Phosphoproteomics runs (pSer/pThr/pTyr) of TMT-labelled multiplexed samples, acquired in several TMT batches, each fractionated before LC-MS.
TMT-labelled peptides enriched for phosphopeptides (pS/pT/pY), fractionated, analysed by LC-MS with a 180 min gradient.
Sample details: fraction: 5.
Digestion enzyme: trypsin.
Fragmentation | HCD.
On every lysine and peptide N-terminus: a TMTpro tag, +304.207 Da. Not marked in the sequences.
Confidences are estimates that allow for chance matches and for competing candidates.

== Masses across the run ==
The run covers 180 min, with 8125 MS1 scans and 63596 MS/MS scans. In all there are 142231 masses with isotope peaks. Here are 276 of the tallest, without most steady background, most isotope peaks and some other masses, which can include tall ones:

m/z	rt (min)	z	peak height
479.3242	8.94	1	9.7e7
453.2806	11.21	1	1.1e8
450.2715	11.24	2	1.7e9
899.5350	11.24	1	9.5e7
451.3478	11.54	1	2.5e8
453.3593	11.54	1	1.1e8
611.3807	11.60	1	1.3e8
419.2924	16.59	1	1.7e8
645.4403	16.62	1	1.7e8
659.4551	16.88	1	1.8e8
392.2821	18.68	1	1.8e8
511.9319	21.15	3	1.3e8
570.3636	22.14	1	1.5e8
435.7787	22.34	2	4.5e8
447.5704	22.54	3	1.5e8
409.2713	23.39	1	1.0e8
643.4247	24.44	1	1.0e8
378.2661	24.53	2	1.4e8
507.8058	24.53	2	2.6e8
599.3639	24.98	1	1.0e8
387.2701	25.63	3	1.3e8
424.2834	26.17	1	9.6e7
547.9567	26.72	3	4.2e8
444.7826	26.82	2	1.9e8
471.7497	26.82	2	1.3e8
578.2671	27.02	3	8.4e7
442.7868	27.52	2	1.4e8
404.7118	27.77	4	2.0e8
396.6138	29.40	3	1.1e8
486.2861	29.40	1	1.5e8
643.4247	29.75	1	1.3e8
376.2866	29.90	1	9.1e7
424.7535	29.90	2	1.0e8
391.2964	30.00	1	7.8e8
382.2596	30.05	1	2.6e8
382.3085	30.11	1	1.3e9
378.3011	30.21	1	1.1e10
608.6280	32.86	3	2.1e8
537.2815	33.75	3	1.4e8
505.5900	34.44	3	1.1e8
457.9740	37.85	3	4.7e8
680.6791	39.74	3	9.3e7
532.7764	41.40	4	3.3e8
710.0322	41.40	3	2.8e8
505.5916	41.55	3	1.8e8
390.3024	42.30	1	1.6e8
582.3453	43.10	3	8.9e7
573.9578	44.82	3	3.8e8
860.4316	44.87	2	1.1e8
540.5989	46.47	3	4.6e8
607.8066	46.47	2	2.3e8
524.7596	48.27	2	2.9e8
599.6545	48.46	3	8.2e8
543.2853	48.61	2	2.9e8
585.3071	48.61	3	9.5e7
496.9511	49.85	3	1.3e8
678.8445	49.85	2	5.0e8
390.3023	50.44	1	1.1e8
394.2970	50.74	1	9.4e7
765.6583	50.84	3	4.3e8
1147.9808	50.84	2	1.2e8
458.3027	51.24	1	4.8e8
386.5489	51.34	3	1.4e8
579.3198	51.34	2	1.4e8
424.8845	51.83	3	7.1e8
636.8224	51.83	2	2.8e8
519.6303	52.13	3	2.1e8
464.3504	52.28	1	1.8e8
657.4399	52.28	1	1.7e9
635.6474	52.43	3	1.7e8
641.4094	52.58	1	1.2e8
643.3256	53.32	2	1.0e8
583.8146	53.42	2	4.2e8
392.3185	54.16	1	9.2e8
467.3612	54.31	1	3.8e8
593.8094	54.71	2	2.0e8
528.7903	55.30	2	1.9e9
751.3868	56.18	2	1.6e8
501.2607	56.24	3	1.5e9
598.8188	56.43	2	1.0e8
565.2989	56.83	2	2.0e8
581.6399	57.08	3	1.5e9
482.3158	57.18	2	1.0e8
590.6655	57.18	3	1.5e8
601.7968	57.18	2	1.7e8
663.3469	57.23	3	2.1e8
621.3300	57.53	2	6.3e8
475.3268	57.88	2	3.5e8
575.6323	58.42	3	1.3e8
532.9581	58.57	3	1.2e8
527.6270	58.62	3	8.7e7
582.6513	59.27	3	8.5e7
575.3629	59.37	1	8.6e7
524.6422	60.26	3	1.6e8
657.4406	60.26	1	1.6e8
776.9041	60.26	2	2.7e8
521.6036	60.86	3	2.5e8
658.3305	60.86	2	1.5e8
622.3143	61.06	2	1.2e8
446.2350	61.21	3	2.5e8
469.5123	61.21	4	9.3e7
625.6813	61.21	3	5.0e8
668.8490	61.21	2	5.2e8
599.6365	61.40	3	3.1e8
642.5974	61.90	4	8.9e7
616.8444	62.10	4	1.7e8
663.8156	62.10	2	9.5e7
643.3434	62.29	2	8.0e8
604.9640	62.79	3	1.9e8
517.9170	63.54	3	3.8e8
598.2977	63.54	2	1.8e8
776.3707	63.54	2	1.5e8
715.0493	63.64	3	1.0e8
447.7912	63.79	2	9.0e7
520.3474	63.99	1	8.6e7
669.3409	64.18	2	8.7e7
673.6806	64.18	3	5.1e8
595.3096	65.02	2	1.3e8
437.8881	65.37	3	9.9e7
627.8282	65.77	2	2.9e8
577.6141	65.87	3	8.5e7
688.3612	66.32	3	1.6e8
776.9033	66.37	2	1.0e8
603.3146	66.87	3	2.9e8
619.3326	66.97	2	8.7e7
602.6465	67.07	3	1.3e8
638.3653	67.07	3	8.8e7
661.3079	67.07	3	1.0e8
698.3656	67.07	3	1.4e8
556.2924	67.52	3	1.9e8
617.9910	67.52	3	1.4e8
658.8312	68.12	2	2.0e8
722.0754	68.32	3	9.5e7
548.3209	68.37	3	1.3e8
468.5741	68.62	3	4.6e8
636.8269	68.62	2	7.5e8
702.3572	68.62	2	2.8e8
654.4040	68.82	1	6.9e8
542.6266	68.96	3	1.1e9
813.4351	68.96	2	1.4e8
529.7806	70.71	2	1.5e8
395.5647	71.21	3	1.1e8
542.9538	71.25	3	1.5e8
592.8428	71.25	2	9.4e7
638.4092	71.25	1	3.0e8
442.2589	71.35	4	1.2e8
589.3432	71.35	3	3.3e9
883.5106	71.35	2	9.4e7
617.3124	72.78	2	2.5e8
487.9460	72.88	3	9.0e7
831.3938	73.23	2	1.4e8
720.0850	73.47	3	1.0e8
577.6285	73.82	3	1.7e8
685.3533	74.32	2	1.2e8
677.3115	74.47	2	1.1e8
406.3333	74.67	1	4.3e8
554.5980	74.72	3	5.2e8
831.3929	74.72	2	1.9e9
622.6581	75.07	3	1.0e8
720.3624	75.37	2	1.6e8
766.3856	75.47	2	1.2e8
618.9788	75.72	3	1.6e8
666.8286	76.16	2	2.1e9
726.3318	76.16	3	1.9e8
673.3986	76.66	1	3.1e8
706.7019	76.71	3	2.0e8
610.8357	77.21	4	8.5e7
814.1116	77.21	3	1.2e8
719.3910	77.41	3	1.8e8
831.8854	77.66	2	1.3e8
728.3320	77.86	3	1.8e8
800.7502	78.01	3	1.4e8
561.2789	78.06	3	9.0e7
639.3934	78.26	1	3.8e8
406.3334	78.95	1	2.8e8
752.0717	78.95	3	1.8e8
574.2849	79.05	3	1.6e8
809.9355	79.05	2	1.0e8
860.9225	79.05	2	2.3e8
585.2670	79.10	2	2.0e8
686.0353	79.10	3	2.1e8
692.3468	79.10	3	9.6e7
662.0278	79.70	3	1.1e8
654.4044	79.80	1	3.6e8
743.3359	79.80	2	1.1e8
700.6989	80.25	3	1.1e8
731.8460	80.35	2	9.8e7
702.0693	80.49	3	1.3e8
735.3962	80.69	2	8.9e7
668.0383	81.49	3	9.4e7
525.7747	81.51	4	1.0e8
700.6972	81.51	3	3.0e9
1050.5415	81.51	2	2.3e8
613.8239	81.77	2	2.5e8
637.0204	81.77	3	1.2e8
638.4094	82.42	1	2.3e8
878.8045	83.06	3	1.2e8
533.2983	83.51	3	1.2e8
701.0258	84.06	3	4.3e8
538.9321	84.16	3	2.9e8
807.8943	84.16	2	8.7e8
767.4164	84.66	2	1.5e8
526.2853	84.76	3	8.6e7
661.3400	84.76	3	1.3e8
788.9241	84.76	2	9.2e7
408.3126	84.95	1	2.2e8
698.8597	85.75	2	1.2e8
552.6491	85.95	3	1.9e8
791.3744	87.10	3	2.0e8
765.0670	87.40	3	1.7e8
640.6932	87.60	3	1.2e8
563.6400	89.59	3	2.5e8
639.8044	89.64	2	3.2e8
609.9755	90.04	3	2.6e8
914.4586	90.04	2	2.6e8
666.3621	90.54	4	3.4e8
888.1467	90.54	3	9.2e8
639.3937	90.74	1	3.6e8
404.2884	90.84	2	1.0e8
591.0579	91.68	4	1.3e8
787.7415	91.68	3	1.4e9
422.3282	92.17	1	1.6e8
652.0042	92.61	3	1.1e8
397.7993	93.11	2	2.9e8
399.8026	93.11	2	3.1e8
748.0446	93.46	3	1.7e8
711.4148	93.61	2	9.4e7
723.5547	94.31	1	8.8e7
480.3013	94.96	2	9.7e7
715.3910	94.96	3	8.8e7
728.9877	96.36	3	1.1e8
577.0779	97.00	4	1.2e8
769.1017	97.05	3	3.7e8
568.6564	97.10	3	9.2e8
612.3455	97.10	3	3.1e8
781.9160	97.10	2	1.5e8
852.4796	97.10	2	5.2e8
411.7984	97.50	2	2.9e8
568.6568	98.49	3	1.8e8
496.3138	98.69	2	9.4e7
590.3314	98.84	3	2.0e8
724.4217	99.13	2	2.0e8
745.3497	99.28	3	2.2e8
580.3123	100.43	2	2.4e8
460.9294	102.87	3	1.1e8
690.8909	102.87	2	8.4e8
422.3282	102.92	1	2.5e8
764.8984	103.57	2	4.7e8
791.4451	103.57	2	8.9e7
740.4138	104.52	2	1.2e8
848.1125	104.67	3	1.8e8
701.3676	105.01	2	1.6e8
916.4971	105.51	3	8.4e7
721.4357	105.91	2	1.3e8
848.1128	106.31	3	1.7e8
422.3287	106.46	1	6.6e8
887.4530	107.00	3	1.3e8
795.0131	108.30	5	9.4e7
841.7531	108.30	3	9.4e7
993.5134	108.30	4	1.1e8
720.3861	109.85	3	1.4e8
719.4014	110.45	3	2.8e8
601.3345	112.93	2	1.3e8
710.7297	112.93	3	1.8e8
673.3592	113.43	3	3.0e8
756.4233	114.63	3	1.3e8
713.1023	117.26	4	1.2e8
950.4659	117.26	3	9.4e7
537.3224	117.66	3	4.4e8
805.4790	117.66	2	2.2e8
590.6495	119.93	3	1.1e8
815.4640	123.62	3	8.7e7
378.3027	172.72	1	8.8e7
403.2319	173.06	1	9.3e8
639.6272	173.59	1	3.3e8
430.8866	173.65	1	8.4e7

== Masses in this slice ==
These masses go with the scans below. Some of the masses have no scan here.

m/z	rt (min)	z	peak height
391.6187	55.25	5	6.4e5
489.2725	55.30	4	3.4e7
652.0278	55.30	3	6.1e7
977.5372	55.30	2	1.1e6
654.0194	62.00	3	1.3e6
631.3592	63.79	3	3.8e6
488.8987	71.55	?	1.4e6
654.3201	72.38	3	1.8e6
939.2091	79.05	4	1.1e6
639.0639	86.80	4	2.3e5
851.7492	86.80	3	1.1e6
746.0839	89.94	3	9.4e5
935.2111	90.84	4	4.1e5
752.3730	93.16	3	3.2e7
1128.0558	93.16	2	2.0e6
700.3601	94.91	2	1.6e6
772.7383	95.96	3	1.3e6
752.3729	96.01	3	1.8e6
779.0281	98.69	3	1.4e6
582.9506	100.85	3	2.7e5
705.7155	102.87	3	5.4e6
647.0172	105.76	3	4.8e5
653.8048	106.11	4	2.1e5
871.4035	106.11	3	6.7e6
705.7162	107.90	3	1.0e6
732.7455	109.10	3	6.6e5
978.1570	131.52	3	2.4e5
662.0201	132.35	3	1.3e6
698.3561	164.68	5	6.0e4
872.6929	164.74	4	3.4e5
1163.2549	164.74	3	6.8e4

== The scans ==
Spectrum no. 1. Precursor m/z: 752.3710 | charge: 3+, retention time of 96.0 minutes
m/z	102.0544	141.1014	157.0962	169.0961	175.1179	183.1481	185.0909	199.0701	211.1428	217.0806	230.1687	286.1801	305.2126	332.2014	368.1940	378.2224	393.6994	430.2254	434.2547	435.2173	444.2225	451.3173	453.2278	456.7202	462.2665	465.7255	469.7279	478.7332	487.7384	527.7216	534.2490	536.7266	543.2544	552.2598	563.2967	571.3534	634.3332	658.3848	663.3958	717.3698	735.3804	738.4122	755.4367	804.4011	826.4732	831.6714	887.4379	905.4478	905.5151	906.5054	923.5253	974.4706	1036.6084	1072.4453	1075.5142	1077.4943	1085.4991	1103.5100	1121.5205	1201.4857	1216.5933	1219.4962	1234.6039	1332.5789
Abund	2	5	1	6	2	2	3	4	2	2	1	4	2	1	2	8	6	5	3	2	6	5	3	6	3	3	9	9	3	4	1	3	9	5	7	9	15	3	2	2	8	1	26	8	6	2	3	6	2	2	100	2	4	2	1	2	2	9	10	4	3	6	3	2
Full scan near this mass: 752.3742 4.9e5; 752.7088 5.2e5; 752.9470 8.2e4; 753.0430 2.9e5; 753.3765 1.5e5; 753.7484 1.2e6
Candidates, best first:
  EEATS[Phospho]TSEIPAPSPIVSR (prob. 85%)
  EEATST[Phospho]SEIPAPSPIVSR (prob. 10%)
The peaks do not settle the modification site.
Peak annotations for the leading candidate:
923.5253	y9
755.4367	y7
634.3332	b3
1121.5205	b8-H3PO4
571.3534	y5
735.3804	b4
378.2224	y7 2+
804.4011	b5-H3PO4
563.2967	b2
905.4478	b6-H3PO4
1219.4962	b8
169.0961	internal PA
826.4732	y8
141.1014	internal PA-CO
286.1801	y5 2+
1036.6084	y10
199.0701	internal SE-H2O
1201.4857	b8-H2O
434.2547	b1
658.3848	y6
462.2665	y9 2+
1234.6039	b9-H3PO4
185.0909	internal PS
217.0806	internal SE
1072.4453	b7-H2O
717.3698	b4-H2O
305.2126	intact tag
906.5054	y9-NH3
1332.5789	b9
175.1179	y1
905.5151	y9-H2O
183.1481	internal IP-CO
211.1428	internal IP
102.0544	imm(E)
157.0962	internal PS-CO
738.4122	y7-NH3

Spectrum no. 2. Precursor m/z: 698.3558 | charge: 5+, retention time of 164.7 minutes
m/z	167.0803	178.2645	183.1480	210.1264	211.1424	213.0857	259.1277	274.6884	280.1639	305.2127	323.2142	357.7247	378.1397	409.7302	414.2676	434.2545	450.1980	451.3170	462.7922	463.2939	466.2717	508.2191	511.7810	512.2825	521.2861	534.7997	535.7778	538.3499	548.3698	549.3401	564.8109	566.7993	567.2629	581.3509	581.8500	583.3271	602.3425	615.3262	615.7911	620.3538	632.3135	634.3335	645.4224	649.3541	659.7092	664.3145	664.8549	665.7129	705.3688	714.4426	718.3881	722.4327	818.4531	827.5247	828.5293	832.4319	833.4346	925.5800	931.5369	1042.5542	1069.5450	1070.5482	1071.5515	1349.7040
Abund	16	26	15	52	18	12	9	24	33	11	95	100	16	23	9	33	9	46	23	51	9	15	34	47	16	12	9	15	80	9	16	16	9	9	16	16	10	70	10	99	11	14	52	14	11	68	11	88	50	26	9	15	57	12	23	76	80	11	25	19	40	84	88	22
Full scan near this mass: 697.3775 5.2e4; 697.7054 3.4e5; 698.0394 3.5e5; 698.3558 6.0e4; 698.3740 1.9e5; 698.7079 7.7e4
Candidates, best first:
  EAEALLQSMGLTTDSPIVPPPM[Oxidation]S[Phospho]PSSK (prob. 85%)
Peak annotations:
615.3262	y9-H3PO4 2+
664.3145	y9 2+
818.4531	b5
705.3688	b4
451.3170	y1
434.2545	b1
931.5369	b6
566.7993	y8-H3PO4 2+
722.4327	y4
538.3499	y2
634.3335	b3
664.8549	y10-H3PO4 2+
305.2127	intact tag
632.3135	y9-CH4SO 2+
615.7911	y8 2+
567.2629	y7 2+

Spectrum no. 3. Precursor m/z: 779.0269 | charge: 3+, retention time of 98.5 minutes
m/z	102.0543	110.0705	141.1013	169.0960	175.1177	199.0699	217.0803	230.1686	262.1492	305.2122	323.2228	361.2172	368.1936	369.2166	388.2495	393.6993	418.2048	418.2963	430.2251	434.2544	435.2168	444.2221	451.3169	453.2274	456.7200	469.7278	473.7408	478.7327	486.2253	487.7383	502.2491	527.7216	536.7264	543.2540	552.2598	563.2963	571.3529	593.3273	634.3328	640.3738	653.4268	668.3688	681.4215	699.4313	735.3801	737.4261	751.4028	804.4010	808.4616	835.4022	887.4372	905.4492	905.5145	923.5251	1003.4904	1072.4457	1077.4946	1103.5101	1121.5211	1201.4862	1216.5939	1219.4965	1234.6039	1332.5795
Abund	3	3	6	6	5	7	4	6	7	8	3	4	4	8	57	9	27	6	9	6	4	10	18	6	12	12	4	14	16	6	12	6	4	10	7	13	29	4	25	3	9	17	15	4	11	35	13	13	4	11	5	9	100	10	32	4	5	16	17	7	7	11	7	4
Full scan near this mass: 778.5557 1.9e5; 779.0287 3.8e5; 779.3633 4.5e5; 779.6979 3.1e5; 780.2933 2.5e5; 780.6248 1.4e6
Relative to scan 1, this peptide measures about 79.97 Da heavier. The peaks in common include scan 1's b1, b2, b3, b4, b8, b9, y1 and y5. Moved by the same mass, divided by the ion's charge: scan 1's y7 to 835.4022, y7 2+ to 418.2048, y9 to 1003.4904, y9 2+ to 502.2491.
Candidates, best first:
  EEATS[Phospho]TSEIPAPS[Phospho]PIVSR (prob. 85%)
  EEATST[Phospho]SEIPAPS[Phospho]PIVSR (prob. 10%)
The peaks do not settle the modification site.
Peak annotations for the leading candidate:
905.5145	y9-H3PO4
737.4261	y7-H3PO4
1003.4904	y9
571.3529	y5
418.2048	y7 2+
634.3328	b3
668.3688	y13-H3PO4 2+
1121.5211	b8-H3PO4
804.4010	b5-H3PO4
563.2963	b2
502.2491	y9 2+
735.3801	b4
835.4022	y7
1219.4965	b8
905.4492	b6-H3PO4
369.2166	y7-H3PO4 2+
305.2122	intact tag
199.0699	internal SE-H2O
1201.4862	b8-H2O
1234.6039	b9-H3PO4
262.1492	y2
169.0960	internal PA
141.1013	internal PA-CO
434.2544	b1
175.1177	y1
1332.5795	b9
217.0803	internal SE
361.2172	y3
808.4616	y8-H3PO4
1072.4457	b7-H2O
102.0543	imm(E)
640.3738	y6-H3PO4

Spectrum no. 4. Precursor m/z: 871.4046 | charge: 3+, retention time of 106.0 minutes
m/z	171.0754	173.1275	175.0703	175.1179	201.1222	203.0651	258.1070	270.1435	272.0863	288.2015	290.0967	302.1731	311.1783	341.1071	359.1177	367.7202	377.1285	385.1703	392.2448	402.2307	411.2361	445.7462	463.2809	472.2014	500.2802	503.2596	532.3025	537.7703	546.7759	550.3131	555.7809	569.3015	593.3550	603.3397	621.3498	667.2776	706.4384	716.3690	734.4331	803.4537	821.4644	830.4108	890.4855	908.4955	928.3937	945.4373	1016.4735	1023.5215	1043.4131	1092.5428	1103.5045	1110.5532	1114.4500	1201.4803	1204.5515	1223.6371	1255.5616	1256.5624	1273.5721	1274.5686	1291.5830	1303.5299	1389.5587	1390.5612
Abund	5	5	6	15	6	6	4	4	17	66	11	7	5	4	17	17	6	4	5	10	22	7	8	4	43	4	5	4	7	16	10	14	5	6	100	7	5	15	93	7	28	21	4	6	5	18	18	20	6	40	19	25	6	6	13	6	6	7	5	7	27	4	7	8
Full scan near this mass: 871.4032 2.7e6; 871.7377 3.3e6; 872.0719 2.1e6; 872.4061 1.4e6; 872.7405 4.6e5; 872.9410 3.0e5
Candidates, best first:
  SASAISSDSISTSADNFS[Phospho]PDLR (prob. 99%)
Peak annotations:
621.3498	b4
734.4331	b5
288.2015	y2
500.2802	y4
1092.5428	b9-H2O
821.4644	b6
1291.5830	y12-H3PO4
1110.5532	b9
830.4108	y7-H3PO4
1023.5215	b8
1103.5045	y10-H3PO4
1016.4735	y9-H3PO4
945.4373	y8-H3PO4
272.0863	internal SSD-H2O
550.3131	b3
175.1179	y1
716.3690	y6-H3PO4
569.3015	y5-H3PO4
1204.5515	y11-H3PO4
290.0967	internal SSD
1390.5612	y12 isotope
463.2809	b2
803.4537	b6-H2O
667.2776	y5
1389.5587	y12
1201.4803	y10
175.0703	internal SS
1043.4131	y8
1223.6371	b10
203.0651	internal SD
201.1222	internal IS
377.1285	internal SSDS
603.3397	b4-H2O
908.4955	b7
1114.4500	y9
706.4384	a5
392.2448	b1
593.3550	a4
532.3025	b3-H2O
173.1275	internal IS-CO
928.3937	y7
890.4855	b7-H2O

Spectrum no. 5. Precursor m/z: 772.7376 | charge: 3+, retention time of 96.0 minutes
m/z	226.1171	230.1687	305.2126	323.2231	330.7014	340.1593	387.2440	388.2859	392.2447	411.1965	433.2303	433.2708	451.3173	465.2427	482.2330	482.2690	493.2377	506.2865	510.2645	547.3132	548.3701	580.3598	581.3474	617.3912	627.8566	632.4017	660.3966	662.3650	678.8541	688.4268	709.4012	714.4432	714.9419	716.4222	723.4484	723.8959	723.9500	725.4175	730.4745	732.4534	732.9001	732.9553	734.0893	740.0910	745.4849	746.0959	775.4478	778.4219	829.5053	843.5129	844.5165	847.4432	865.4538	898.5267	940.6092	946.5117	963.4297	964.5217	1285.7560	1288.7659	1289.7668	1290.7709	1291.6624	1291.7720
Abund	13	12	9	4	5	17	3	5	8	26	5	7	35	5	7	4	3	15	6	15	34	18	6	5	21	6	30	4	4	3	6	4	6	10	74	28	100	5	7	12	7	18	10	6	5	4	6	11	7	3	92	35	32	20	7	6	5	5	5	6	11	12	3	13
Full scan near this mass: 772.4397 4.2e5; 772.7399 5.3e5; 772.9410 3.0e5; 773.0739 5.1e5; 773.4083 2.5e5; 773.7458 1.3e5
Candidates, best first:
  QNLLAPQNAVSS[Phospho]EEK (prob. 85%)
  QNLLAPQNAVS[Phospho]SEEK (prob. 10%)
The peaks do not settle the modification site.
Peak annotations for the leading candidate:
844.5165	b5
451.3173	y1
865.4538	y5-H3PO4
660.3966	b3
411.1965	internal APQN
580.3598	y2
340.1593	internal PQN
547.3132	b2
778.4219	y4-H3PO4
305.2126	intact tag
433.2708	b1
510.2645	internal PQNAV
709.4012	y3
632.4017	a3
963.4297	y5
964.5217	y6-H3PO4
433.2303	y5-H3PO4 2+

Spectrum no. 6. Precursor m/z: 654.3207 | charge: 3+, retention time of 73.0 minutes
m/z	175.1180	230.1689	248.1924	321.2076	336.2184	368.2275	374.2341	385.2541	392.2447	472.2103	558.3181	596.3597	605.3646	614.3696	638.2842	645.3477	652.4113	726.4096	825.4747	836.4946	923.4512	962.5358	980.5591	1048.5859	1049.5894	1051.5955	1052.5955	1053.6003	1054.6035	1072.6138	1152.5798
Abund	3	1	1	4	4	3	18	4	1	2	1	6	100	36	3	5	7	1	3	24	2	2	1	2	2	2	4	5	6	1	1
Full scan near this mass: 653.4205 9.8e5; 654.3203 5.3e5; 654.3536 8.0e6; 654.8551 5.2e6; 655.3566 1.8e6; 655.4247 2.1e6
Candidates, best first: unknown

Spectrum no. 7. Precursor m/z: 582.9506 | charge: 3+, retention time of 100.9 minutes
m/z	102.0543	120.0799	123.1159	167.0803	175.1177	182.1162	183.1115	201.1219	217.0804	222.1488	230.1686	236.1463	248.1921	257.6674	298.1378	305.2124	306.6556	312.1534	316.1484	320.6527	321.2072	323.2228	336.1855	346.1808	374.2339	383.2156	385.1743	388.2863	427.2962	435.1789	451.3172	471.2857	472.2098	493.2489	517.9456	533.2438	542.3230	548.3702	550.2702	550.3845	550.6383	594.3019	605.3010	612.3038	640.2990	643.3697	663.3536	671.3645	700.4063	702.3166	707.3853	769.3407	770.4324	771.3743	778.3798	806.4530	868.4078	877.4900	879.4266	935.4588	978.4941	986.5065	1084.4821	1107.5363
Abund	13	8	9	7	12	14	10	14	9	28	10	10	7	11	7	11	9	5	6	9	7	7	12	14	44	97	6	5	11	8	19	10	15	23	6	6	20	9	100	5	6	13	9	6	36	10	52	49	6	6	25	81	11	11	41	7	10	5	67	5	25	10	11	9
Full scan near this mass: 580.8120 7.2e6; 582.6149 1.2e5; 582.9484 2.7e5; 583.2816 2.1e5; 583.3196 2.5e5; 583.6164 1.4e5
Candidates, best first:
  S[Phospho]PAEVTDIGFGNR (prob. 99%)
Peak annotations:
550.2702	y5
769.3407	b4
879.4266	y8
663.3536	y6
671.3645	b4-H3PO4
778.3798	y7
640.2990	b3
978.4941	y9
493.2489	y4
542.3230	b3-H3PO4
472.2098	b1
346.1808	y3
201.1219	internal VT
102.0543	imm(E)
175.1177	y1
770.4324	b5-H3PO4
305.2124	intact tag
1084.4821	b7
868.4078	b5
986.5065	b7-H3PO4
471.2857	b2-H3PO4
183.1115	internal VT-H2O
217.0804	internal TD
1107.5363	y10
120.0799	imm(F)
298.1378	internal PAE
612.3038	a3
316.1484	internal VTD
533.2438	y5-NH3

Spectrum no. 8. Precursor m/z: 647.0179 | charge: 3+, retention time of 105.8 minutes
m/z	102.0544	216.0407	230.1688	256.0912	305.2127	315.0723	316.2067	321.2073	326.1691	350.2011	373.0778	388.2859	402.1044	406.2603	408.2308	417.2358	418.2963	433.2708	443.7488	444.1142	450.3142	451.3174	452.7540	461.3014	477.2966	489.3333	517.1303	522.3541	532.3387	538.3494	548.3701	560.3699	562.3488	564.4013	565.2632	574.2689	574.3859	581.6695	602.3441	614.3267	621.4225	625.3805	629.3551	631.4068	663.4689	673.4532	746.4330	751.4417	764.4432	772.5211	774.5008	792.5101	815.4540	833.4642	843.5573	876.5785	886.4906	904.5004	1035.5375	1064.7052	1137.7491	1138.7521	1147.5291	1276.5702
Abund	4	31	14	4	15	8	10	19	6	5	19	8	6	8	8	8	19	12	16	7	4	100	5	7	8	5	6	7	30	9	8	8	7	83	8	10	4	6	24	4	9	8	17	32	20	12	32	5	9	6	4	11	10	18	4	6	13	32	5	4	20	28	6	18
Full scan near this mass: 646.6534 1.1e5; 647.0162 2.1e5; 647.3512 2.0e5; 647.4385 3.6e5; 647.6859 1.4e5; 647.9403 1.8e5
Candidates, best first:
  QVVDSAY[Phospho]EVIK (prob. 99%)
Peak annotations:
451.3174	y1
564.4013	y2
904.5004	b6
631.4068	b3
746.4330	b4
216.0407	imm(Y(ph))
532.3387	b2
663.4689	y3
373.0778	internal Y[Phospho]E
1276.5702	b8
833.4642	b5
305.2127	intact tag
886.4906	b6-H2O
433.2708	b1
792.5101	y4
815.4540	b5-H2O
315.0723	internal AY[Phospho]
444.1142	internal AY[Phospho]E
517.1303	internal DSAY[Phospho]
1147.5291	b7
402.1044	internal SAY[Phospho]
1035.5375	y5
102.0544	imm(E)
774.5008	y4-H2O

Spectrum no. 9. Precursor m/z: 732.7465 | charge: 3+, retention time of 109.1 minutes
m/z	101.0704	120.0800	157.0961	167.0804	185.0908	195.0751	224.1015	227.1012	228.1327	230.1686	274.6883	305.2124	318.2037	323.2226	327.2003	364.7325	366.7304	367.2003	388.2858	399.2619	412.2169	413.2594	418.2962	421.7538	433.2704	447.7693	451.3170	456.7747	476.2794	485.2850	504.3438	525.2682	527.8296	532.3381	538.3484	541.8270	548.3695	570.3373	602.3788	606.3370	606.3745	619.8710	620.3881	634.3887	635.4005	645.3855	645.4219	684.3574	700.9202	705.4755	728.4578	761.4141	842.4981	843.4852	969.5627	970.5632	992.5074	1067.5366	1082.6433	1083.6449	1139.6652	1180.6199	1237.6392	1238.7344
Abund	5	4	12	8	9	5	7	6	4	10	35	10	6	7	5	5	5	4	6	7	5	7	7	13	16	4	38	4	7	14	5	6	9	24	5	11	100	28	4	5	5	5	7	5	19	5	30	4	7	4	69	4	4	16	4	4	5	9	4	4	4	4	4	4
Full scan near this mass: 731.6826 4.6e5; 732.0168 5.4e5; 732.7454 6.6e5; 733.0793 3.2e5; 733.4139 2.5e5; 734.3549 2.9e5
Candidates, best first:
  QVLT[Phospho]PSGLGVQPSPK (prob. 99%)
Peak annotations:
548.3695	y2
728.4578	b4-H3PO4
451.3170	y1
274.6883	y2 2+
645.4219	b3
532.3381	b2
635.4005	y3
433.2704	b1
843.4852	y5-NH3
421.7538	y5-H2O 2+
157.0961	internal GV
305.2124	intact tag
185.0908	internal PS
1067.5366	b7
167.0804	internal PS-H2O
318.2037	y3 2+
101.0704	imm(Q)
992.5074	b6-H2O
366.7304	y4 2+
412.2169	internal VQPS
504.3438	a2
327.2003	internal GLGV
1083.6449	b8-H3PO4 isotope
1139.6652	b9-H3PO4
1238.7344	b10-H3PO4
1237.6392	b9
228.1327	internal VQ
842.4981	y5-H2O
1180.6199	b8
970.5632	b7-H3PO4 isotope
1082.6433	b8-H3PO4
969.5627	b7-H3PO4

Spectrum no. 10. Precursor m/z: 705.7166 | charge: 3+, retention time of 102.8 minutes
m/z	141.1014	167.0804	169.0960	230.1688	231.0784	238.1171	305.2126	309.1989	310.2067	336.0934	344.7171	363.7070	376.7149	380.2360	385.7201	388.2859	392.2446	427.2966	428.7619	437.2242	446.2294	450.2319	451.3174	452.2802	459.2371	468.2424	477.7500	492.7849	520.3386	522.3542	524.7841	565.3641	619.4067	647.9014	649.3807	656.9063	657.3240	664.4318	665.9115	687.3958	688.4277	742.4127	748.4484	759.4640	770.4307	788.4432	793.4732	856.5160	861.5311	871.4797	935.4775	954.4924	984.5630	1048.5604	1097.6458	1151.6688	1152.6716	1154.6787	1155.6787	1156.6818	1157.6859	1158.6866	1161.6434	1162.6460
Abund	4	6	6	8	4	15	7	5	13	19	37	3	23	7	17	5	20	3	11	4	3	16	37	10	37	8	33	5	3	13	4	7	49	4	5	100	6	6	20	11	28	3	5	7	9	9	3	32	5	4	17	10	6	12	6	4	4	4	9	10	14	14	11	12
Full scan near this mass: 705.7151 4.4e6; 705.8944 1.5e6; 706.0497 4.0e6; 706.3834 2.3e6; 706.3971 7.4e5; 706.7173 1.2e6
Candidates, best first:
  SPPTTM[Oxidation]LLPAS[Phospho]PAK (prob. 99%)
Peak annotations:
619.4067	y3
451.3174	y1
344.7171	y4-H3PO4 2+
477.7500	y6 2+
856.5160	y6-H3PO4
688.4277	y4-H3PO4
392.2446	b1
336.0934	internal PAS[Phospho]
935.4775	b6
522.3542	y2
310.2067	y3 2+
1162.6460	y8-H2O
1048.5604	b7
428.7619	y6-H3PO4 2+
687.3958	b4
1161.6434	b8
954.4924	y6
770.4307	b5-H2O
788.4432	b5
305.2126	intact tag
380.2360	y5-H3PO4 2+
759.4640	y5-H3PO4
984.5630	b7-CH4SO
1097.6458	b8-CH4SO
169.0960	internal PA
657.3240	internal PPTTM[Oxidation]L
141.1014	internal PA-CO
871.4797	b6-CH4SO

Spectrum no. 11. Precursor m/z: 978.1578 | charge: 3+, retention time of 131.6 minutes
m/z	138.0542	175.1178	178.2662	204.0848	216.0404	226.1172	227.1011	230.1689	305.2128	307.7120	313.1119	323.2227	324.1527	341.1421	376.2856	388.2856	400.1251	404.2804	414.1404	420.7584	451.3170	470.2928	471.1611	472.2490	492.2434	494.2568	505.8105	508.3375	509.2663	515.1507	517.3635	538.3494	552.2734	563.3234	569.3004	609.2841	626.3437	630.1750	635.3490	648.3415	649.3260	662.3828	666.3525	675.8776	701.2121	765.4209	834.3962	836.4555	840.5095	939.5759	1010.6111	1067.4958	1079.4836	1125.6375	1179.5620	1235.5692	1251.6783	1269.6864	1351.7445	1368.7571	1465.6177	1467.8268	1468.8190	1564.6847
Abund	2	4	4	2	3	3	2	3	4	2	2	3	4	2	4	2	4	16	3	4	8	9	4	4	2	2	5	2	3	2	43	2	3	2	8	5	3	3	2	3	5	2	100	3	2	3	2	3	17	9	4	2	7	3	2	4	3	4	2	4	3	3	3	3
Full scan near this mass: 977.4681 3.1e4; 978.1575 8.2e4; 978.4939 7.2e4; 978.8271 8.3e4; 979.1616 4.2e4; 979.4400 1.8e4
Candidates, best first:
  VLPPEVADGSVVDDGVY[Phospho]AVPPPAER (prob. 99%)
Peak annotations:
666.3525	y6
517.3635	b2
840.5095	b5
404.2804	b1
939.5759	b6
569.3004	y5
1079.4836	y9
609.2841	y11-H2O 2+
649.3260	y6-NH3
305.2128	intact tag
175.1178	y1
324.1527	internal PPE
471.1611	internal GVY[Phospho]A
1235.5692	y11
1269.6864	b10
376.2856	a1
472.2490	y4
400.1251	internal GVY[Phospho]
1368.7571	b11
1010.6111	b7
1251.6783	b10-H2O
1465.6177	y13
1564.6847	y14
1125.6375	b8
836.4555	y8
414.1404	internal VY[Phospho]A
1468.8190	b12 isotope
765.4209	y7
552.2734	y5-NH3
648.3415	y6-H2O
216.0404	imm(Y(ph))
1467.8268	b12
492.2434	internal PPPAE
494.2568	internal PPEVA
515.1507	internal DGVY[Phospho]
227.1011	internal PE

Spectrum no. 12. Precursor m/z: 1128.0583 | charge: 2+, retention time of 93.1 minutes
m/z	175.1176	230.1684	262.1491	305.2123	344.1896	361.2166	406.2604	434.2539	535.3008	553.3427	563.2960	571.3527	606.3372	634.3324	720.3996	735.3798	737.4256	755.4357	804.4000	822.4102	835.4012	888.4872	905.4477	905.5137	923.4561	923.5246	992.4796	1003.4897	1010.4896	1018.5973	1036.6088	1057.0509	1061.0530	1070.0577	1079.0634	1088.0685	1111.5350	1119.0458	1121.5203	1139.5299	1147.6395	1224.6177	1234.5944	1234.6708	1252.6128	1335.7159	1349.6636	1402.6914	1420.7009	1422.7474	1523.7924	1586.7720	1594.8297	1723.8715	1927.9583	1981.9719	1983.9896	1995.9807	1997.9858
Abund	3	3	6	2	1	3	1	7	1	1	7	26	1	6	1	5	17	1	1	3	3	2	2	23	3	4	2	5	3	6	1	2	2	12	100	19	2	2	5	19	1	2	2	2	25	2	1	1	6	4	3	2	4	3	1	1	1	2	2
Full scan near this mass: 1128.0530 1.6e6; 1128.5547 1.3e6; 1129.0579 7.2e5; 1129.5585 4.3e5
The same neutral mass as scan 1, at another charge, but 3 min earlier. A modification may sit on another residue here, which would move the fragments between the two sites. The peaks in common include that scan's b1, b2, b3, b4, y1 and y5.
Candidates, best first:
  EEATSTSEIPAPS[Phospho]PIVSR (prob. 99%)
Peak annotations:
1079.0634	precursor-H3PO4 2+
571.3527	y5
1252.6128	b9
905.5137	y9-H3PO4
1139.5299	b8
737.4256	y7-H3PO4
434.2539	b1
563.2960	b2
1420.7009	b11
262.1491	y2
1018.5973	y10-H3PO4
634.3324	b3
1121.5203	b8-H2O
735.3798	b4
1003.4897	y9
1422.7474	y14-H3PO4
1594.8297	y16-H3PO4
1523.7924	y15-H3PO4
361.2166	y3
822.4102	b5
923.4561	b6
175.1176	y1
1010.4896	b7
1723.8715	y17-H3PO4
835.4012	y7
1119.0458	precursor-H2O 2+
1111.5350	a8
1335.7159	y13-H3PO4
1224.6177	a9
905.4477	b6-H2O
1234.6708	y12-H3PO4
305.2123	intact tag
1234.5944	b9-H2O
1586.7720	b13-H3PO4
992.4796	b7-H2O
606.3372	a3
535.3008	a2
406.2604	a1
1147.6395	y11-H3PO4
804.4000	b5-H2O
1349.6636	b10
344.1896	y3-NH3
1402.6914	b11-H2O
553.3427	y5-H2O

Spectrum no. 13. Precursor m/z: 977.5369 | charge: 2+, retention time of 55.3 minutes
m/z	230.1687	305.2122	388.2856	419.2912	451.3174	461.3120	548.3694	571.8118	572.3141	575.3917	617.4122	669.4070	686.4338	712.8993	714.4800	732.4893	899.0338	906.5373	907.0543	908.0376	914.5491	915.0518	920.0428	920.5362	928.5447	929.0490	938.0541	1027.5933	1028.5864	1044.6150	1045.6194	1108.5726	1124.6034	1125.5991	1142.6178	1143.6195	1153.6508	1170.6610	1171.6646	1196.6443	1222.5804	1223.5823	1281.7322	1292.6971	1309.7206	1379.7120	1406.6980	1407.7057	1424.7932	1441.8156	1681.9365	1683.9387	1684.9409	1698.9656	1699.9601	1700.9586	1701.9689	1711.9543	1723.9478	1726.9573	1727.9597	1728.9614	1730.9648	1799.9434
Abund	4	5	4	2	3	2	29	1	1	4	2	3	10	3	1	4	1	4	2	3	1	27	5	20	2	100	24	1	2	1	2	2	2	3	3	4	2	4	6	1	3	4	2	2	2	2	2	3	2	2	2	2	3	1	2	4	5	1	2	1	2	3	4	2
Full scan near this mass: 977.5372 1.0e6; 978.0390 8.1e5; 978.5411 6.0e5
Candidates, best first:
  RRS[Phospho]PPEDAIPK (prob. 90%)
Peak annotations:
548.3694	y2
686.4338	b3-H3PO4
1171.6646	y8 isotope
305.2122	intact tag
1170.6610	y8
1223.5823	b7 isotope
732.4893	y4
1222.5804	b7
1125.5991	b7-H3PO4 isotope
1407.7057	b9 isotope
451.3174	y1
1124.6034	b7-H3PO4
617.4122	b2
461.3120	b1
1406.6980	b9
928.5447	precursor-H3PO4 2+
714.4800	y4-H2O

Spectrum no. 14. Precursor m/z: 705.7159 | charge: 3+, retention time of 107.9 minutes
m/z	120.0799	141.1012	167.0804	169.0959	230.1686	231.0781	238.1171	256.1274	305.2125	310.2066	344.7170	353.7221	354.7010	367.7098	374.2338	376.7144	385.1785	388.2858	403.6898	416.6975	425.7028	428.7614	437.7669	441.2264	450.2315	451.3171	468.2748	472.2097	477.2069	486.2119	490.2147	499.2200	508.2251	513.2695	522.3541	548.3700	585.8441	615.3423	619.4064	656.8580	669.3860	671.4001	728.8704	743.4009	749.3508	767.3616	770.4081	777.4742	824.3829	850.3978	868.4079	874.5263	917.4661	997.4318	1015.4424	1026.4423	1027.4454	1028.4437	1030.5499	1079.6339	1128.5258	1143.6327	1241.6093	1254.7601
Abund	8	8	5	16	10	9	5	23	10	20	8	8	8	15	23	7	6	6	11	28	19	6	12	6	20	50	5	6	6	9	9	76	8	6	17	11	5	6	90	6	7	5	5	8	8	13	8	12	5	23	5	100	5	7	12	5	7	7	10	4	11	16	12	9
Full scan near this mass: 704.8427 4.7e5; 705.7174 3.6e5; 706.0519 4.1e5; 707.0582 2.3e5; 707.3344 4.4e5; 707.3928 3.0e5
The same precursor as scan 10, but 5 min later. A modification may sit on another residue here, which would move the fragments between the two sites. Shared peaks include that scan's y1, y2, y3 and y3 2+.
Candidates, best first:
  S[Phospho]PPTTM[Oxidation]LLPASPAK (prob. 99%)
Peak annotations:
874.5263	y6
619.4064	y3
451.3171	y1
850.3978	b5-H2O
256.1274	internal PAS
310.2066	y3 2+
522.3541	y2
169.0959	internal PA
1143.6327	b8-H3PO4
767.3616	b4
437.7669	y6 2+
1241.6093	b8
1015.4424	b6
777.4742	y5
1128.5258	b7
305.2125	intact tag
1030.5499	b7-H3PO4
141.1012	internal PA-CO
353.7221	y4 2+
344.7170	y4-H2O 2+
749.3508	b4-H2O
669.3860	b4-H3PO4
997.4318	b6-H2O
428.7614	y6-H2O 2+
472.2097	b1
868.4079	b5
917.4661	b6-H3PO4
238.1171	internal PAS-H2O

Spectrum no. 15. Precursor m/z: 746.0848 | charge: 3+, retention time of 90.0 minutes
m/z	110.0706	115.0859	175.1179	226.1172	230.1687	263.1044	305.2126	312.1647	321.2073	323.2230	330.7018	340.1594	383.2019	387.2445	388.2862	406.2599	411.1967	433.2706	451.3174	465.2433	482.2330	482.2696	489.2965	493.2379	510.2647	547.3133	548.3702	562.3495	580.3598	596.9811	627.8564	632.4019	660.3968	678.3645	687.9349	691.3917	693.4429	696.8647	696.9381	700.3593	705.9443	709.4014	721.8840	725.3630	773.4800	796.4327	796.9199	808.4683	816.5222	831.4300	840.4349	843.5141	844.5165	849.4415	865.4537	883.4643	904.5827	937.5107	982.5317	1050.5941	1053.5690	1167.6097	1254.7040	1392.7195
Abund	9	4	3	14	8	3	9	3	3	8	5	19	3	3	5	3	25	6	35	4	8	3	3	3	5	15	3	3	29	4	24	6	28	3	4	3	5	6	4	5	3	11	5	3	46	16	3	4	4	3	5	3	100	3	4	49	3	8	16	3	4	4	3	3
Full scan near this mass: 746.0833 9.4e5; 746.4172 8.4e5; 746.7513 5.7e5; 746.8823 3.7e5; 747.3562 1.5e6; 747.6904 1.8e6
Compared with scan 5, the neutral mass is about 79.96 Da lighter. Shared peaks include scan 5's b1, b2, b3, b5, y1, y2 and y3. Shifted by that mass: scan 5's y5 to 883.4643.
Candidates, best first:
  QNLLAPQNAVSSEEK (prob. 99%)
Peak annotations:
844.5165	b5
883.4643	y5
773.4800	b4
451.3174	y1
580.3598	y2
660.3968	b3
411.1967	internal APQN
340.1594	internal PQN
796.4327	y4
982.5317	y6
547.3133	b2
226.1172	internal PQ
709.4014	y3
305.2126	intact tag
433.2706	b1
632.4019	a3
696.8647	y10 2+
510.2647	internal PQNAV
816.5222	a5
1167.6097	y8
1053.5690	y7
865.4537	y5-H2O
562.3495	y2-H2O
1254.7040	b9
1392.7195	y10
691.3917	y3-H2O

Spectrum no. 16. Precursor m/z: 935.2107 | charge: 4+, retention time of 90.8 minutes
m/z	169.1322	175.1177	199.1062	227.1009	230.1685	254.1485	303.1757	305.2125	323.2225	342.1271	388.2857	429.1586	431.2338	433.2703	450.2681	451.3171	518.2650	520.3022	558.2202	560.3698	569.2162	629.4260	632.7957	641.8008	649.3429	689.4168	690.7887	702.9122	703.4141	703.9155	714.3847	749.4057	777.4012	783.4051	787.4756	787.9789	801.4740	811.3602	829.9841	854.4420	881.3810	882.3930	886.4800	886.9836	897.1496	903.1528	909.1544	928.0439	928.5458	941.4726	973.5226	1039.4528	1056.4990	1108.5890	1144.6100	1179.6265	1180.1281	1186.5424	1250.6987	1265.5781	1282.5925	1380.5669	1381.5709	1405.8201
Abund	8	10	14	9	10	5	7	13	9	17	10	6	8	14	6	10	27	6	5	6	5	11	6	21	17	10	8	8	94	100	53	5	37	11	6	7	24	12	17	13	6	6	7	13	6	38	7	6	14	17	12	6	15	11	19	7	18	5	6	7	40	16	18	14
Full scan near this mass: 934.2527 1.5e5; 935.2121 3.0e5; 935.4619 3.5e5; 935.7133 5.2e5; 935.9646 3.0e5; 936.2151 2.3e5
Candidates, best first:
  QSEQPVKPVGPVMDDAAPEDSAS[Phospho]PVSQQR (prob. 99%)
Peak annotations:
703.9155	b7 2+ isotope
703.4141	b7 2+
714.3847	y6
1282.5925	y12-H3PO4
777.4012	b4
518.2650	y4
801.4740	b9 2+
641.8008	y12-H3PO4 2+
1180.1281	b17 2+ isotope
1381.5709	y12 isotope
342.1271	internal PED
941.4726	y9-H3PO4
649.3429	b3
829.9841	b10 2+
1380.5669	y12
1056.4990	y10-H3PO4
928.5458	b12 2+ isotope
433.2703	b1
1405.8201	b7
199.1062	internal PE-CO
854.4420	y8-H3PO4
305.2125	intact tag
973.5226	b6
783.4051	y7-H3PO4
1108.5890	b15 2+
629.4260	internal PVK
175.1177	y1
227.1009	internal PE
431.2338	y3
690.7887	y12 2+
303.1757	y2
1179.6265	b17 2+
450.2681	internal PVGPV
928.0439	b12 2+
429.1586	internal PEDS
1039.4528	y9
881.3810	y7
520.3022	b2
749.4057	a4
254.1485	internal PVG
558.2202	internal PVMDD

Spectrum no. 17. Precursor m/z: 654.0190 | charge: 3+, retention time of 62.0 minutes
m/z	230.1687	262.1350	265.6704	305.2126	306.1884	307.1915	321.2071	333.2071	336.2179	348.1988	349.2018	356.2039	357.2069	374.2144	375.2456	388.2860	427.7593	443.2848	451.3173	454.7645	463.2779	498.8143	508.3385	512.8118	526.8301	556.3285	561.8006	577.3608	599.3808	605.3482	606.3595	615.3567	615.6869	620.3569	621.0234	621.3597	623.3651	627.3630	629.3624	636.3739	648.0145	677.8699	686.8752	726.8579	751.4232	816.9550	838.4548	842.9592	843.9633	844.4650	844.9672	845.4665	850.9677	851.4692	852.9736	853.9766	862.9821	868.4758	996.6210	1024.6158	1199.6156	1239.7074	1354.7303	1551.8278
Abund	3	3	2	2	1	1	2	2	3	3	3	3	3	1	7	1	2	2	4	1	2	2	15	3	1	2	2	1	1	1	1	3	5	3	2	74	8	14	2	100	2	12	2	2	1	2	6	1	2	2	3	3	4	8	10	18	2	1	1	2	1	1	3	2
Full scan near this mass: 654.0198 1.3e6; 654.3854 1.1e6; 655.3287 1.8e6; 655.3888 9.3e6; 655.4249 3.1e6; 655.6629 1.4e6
Candidates, best first:
  S[Phospho]RPLNAVSQDGK (prob. 80%)
Peak annotations:
621.3597	precursor-H3PO4 3+
508.3385	y2
677.8699	b10-H3PO4 2+
623.3651	y3
451.3173	y1
512.8118	b7-H3PO4 2+
620.3569	b9-H3PO4 2+
1354.7303	b10-H3PO4
1024.6158	b7-H3PO4
556.3285	b8-H3PO4 2+
463.2779	b6-H3PO4 2+
305.2126	intact tag
648.0145	precursor-H2O 3+
726.8579	b10 2+
427.7593	b5-H3PO4 2+
561.8006	b7 2+
265.6704	b2-H3PO4 2+
1239.7074	b9-H3PO4
751.4232	y4

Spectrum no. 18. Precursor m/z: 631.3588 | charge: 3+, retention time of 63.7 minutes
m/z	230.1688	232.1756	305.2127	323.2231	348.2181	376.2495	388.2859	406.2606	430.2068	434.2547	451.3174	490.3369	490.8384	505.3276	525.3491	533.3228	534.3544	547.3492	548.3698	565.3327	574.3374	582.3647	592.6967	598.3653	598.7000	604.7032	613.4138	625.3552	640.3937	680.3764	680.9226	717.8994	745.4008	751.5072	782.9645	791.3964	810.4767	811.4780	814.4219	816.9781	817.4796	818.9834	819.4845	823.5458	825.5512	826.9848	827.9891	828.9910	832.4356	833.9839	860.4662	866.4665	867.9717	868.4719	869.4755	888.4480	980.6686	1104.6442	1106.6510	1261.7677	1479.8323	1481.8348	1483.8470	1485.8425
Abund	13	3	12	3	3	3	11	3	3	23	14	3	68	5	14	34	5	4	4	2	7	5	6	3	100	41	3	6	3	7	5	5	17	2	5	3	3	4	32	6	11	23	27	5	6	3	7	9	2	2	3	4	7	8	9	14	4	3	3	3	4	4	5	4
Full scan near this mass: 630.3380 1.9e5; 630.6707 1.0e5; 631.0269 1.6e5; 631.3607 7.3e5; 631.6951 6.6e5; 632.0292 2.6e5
Candidates, best first:
  EVPDS[Phospho]PKK (prob. 99%)
Peak annotations:
598.7000	precursor-H3PO4 3+
490.8384	y3 2+
533.3228	b2
814.4219	b5-H3PO4
434.2547	b1
745.4008	b4
525.3491	y4-H3PO4 2+
451.3174	y1
305.2127	intact tag
680.3764	y6 2+
574.3374	y4 2+
625.3552	precursor-H2O 3+
505.3276	a2
680.9226	y7-H3PO4 2+
980.6686	y3
1261.7677	y6-H3PO4
406.2606	a1
565.3327	y4-H2O 2+

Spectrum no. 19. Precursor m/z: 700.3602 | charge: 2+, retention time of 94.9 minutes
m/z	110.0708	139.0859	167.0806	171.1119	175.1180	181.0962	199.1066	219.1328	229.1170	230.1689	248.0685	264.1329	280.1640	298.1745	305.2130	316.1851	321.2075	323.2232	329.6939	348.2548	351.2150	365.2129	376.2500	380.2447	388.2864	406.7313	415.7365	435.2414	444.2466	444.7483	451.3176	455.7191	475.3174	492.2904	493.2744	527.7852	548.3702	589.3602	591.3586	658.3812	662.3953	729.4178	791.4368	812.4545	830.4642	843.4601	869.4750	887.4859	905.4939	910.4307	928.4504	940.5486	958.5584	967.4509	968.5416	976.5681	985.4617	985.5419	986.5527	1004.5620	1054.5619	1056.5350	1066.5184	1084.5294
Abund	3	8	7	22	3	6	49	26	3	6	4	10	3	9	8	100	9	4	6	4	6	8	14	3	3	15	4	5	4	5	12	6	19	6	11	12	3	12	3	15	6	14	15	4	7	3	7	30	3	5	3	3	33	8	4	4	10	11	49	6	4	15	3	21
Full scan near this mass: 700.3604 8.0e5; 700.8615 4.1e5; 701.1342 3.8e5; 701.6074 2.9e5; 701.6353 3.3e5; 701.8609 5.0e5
Candidates, best first:
  AVNS[Phospho]ATGVPTV (prob. 99%)
Peak annotations:
316.1851	y3
986.5527	b8-H3PO4
199.1066	internal PT
887.4859	b7-H3PO4
219.1328	y2
171.1119	internal PT-CO
1084.5294	b8
475.3174	b2
658.3812	b4-H3PO4
1056.5350	a8
376.2500	b1
729.4178	b5-H3PO4
589.3602	b3
985.4617	b7
298.1745	y3-H2O
967.4509	b7-H2O
305.2130	intact tag
830.4642	b6-H3PO4
181.0962	internal PT-H2O
910.4307	b6-H2O
348.2548	a1
1066.5184	b8-H2O

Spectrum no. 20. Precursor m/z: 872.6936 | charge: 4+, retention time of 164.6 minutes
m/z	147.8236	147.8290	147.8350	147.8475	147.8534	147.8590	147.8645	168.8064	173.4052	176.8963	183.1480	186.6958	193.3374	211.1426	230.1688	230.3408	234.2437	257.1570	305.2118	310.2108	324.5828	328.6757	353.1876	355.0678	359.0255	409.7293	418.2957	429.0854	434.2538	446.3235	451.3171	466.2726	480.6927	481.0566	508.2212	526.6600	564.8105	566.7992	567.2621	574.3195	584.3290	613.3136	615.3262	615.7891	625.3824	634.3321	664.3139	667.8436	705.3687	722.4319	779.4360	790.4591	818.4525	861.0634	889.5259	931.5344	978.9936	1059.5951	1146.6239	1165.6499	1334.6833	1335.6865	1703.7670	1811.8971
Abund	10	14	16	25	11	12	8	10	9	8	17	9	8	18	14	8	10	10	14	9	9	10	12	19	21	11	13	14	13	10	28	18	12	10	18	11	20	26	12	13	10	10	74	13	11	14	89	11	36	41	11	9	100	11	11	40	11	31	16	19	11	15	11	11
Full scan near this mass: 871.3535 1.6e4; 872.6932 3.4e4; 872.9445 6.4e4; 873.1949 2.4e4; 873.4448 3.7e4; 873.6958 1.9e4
Same neutral mass as scan 2, in a different charge state and at about the same time. The peaks in common include that scan's b4, b5, b6, y1, y4, y7 2+, y8 2+ and y9 2+.
Candidates, best first:
  EAEALLQSMGLTTDSPIVPPPM[Oxidation]S[Phospho]PSSK (prob. 98%)
Peak annotations:
818.4525	b5
664.3139	y9 2+
615.3262	y9-H3PO4 2+
722.4319	y4
931.5344	b6
705.3687	b4
1059.5951	b7
451.3171	y1
566.7992	y8-H3PO4 2+
211.1426	internal PI
183.1480	internal PI-CO
1146.6239	b8
1335.6865	b10 isotope
305.2118	intact tag
634.3321	b3
615.7891	y8 2+
434.2538	b1
567.2621	y7 2+
1334.6833	b10
625.3824	y3
790.4591	a5
310.2108	internal PIV

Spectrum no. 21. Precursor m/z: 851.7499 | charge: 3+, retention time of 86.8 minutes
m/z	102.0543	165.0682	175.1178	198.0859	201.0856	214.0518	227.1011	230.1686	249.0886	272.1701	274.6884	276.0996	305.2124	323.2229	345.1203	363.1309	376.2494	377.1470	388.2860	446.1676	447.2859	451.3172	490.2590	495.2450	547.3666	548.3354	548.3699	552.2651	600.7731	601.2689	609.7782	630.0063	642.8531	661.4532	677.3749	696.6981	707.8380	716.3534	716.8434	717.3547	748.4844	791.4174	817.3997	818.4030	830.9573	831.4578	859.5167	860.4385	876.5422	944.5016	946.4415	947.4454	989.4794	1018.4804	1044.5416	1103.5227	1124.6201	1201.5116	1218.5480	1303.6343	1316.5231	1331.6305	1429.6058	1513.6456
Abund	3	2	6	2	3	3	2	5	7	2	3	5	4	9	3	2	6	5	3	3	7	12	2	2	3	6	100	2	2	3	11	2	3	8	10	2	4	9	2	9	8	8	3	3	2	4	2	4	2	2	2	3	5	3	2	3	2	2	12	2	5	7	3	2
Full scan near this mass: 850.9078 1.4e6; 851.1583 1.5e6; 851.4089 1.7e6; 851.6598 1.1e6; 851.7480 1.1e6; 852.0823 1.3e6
Candidates, best first:
  AATENS[Phospho]ENDITM[Oxidation]QSLPK (prob. 98%)
Peak annotations:
548.3699	y2
451.3172	y1
1218.5480	b9-H3PO4
677.3749	b4
661.4532	y3
791.4174	b5
748.4844	y4
1331.6305	b10-H3PO4
249.0886	internal TM[Oxidation]
447.2859	b2
376.2494	b1
548.3354	b3
989.4794	b7-H3PO4
1316.5231	b9
377.1470	internal TM[Oxidation]Q
276.0996	internal M[Oxidation]Q
305.2124	intact tag
860.4385	b6-H3PO4
274.6884	y2 2+
1429.6058	b10
102.0543	imm(E)
1103.5227	b8-H3PO4
345.1203	internal M[Oxidation]QS-H2O
859.5167	y5-NH3
876.5422	y5
363.1309	internal M[Oxidation]QS
1124.6201	y7

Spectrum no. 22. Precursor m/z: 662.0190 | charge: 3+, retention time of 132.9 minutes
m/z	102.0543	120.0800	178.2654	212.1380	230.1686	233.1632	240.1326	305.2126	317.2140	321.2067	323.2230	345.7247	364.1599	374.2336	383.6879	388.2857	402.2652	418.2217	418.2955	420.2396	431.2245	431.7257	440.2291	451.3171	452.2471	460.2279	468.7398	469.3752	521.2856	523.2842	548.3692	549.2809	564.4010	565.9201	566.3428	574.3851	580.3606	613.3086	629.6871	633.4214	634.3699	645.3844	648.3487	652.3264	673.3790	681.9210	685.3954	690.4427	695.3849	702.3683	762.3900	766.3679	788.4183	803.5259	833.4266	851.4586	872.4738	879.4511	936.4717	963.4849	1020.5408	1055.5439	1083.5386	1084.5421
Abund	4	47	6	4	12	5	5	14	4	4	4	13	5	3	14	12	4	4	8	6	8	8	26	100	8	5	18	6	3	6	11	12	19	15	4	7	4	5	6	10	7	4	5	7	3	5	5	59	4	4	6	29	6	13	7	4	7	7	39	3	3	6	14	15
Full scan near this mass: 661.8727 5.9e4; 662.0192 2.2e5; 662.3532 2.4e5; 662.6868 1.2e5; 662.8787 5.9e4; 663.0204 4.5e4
Candidates, best first:
  M[Oxidation]AENLGFLGS[Phospho]LK (prob. 99%)
Peak annotations:
451.3171	y1
690.4427	y4-H3PO4
120.0800	imm(F)
936.4717	b6
766.3679	b4
564.4010	y2
1084.5421	b7 isotope
1083.5386	b7
305.2126	intact tag
803.5259	y5-H3PO4
345.7247	y4-H3PO4 2+
633.4214	y3-H3PO4
452.2471	b1
872.4738	b6-CH4SO
652.3264	b3
879.4511	b5
788.4183	y4
1055.5439	a7
523.2842	b2
702.3683	b4-CH4SO
851.4586	a5
102.0543	imm(E)
317.2140	y3-H3PO4 2+
402.2652	y5-H3PO4 2+

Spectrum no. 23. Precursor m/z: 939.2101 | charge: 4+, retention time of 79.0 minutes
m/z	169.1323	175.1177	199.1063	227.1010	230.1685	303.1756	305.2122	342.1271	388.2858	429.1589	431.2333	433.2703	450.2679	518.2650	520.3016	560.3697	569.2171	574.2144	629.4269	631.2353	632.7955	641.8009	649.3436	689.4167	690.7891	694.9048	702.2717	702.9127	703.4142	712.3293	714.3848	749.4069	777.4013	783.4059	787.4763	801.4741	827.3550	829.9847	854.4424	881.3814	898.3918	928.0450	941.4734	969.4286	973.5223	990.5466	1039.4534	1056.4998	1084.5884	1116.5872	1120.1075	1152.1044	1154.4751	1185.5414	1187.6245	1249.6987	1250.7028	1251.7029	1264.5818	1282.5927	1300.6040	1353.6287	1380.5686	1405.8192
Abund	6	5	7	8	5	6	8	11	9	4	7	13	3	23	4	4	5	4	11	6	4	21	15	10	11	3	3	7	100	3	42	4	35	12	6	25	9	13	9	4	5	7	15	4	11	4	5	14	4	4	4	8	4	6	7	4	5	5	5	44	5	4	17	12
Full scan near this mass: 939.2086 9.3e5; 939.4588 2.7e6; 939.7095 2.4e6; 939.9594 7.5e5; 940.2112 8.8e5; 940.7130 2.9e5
Compared with scan 16, the neutral mass is about 16.00 Da heavier. The peaks in common include that scan's y2, y3, y4, y6, y7, y9, y12 and y12 2+. Shifted by that mass, divided by the ion's charge: that scan's b15 2+ to 1116.5872, b17 2+ to 1187.6245.
Candidates, best first:
  QSEQPVKPVGPVM[Oxidation]DDAAPEDSAS[Phospho]PVSQQR (prob. 99%)
Peak annotations:
703.4142	b7 2+
1282.5927	y12-H3PO4
714.3848	y6
777.4013	b4
801.4741	b9 2+
518.2650	y4
641.8009	y12-H3PO4 2+
1380.5686	y12
941.4734	y9-H3PO4
649.3436	b3
1056.4998	y10-H3PO4
829.9847	b10 2+
433.2703	b1
1405.8192	b7
783.4059	y7-H3PO4
973.5223	b6
342.1271	internal PED
629.4269	internal PVK
690.7891	y12 2+
854.4424	y8-H3PO4
227.1010	internal PE
305.2122	intact tag
1152.1044	b16 2+
1187.6245	b17 2+
199.1063	internal PE-CO
928.0450	b12 2+
431.2333	y3
1185.5414	y11-H3PO4
303.1756	y2
175.1177	y1
1039.4534	y9
881.3814	y7
1154.4751	y10
1116.5872	b15 2+
574.2144	internal PVM[Oxidation]DD
429.1589	internal PEDS
749.4069	a4
520.3016	b2
1353.6287	y13-H3PO4
450.2679	internal PVGPV
694.9048	b7-NH3 2+

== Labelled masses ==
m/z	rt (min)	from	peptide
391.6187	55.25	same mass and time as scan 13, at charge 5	RRS[Phospho]PPEDAIPK
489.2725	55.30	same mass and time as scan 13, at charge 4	RRS[Phospho]PPEDAIPK
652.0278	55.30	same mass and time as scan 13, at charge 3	RRS[Phospho]PPEDAIPK
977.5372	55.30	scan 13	RRS[Phospho]PPEDAIPK
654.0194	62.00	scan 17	S[Phospho]RPLNAVSQDGK (uncertain)
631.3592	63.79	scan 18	EVPDS[Phospho]PKK
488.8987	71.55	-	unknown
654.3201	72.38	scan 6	unknown
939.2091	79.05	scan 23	QSEQPVKPVGPVM[Oxidation]DDAAPEDSAS[Phospho]PVSQQR
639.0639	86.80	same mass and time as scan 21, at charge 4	AATENS[Phospho]ENDITM[Oxidation]QSLPK
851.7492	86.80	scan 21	AATENS[Phospho]ENDITM[Oxidation]QSLPK
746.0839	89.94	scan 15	QNLLAPQNAVSSEEK
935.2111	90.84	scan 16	QSEQPVKPVGPVMDDAAPEDSAS[Phospho]PVSQQR
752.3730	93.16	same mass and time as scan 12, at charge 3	EEATSTSEIPAPS[Phospho]PIVSR
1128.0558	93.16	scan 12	EEATSTSEIPAPS[Phospho]PIVSR
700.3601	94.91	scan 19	AVNS[Phospho]ATGVPTV
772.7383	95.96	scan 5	QNLLAPQNAVSS[Phospho]EEK (site uncertain)
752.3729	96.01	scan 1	EEATS[Phospho]TSEIPAPSPIVSR (site uncertain)
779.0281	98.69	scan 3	EEATS[Phospho]TSEIPAPS[Phospho]PIVSR (site uncertain)
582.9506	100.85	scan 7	S[Phospho]PAEVTDIGFGNR
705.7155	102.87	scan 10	SPPTTM[Oxidation]LLPAS[Phospho]PAK
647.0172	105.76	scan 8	QVVDSAY[Phospho]EVIK
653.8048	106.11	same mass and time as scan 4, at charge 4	SASAISSDSISTSADNFS[Phospho]PDLR
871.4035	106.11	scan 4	SASAISSDSISTSADNFS[Phospho]PDLR
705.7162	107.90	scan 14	S[Phospho]PPTTM[Oxidation]LLPASPAK
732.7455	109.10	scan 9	QVLT[Phospho]PSGLGVQPSPK
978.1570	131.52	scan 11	VLPPEVADGSVVDDGVY[Phospho]AVPPPAER
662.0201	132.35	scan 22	M[Oxidation]AENLGFLGS[Phospho]LK
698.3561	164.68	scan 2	EAEALLQSMGLTTDSPIVPPPM[Oxidation]S[Phospho]PSSK
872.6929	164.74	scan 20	EAEALLQSMGLTTDSPIVPPPM[Oxidation]S[Phospho]PSSK
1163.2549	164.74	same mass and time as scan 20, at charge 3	EAEALLQSMGLTTDSPIVPPPM[Oxidation]S[Phospho]PSSK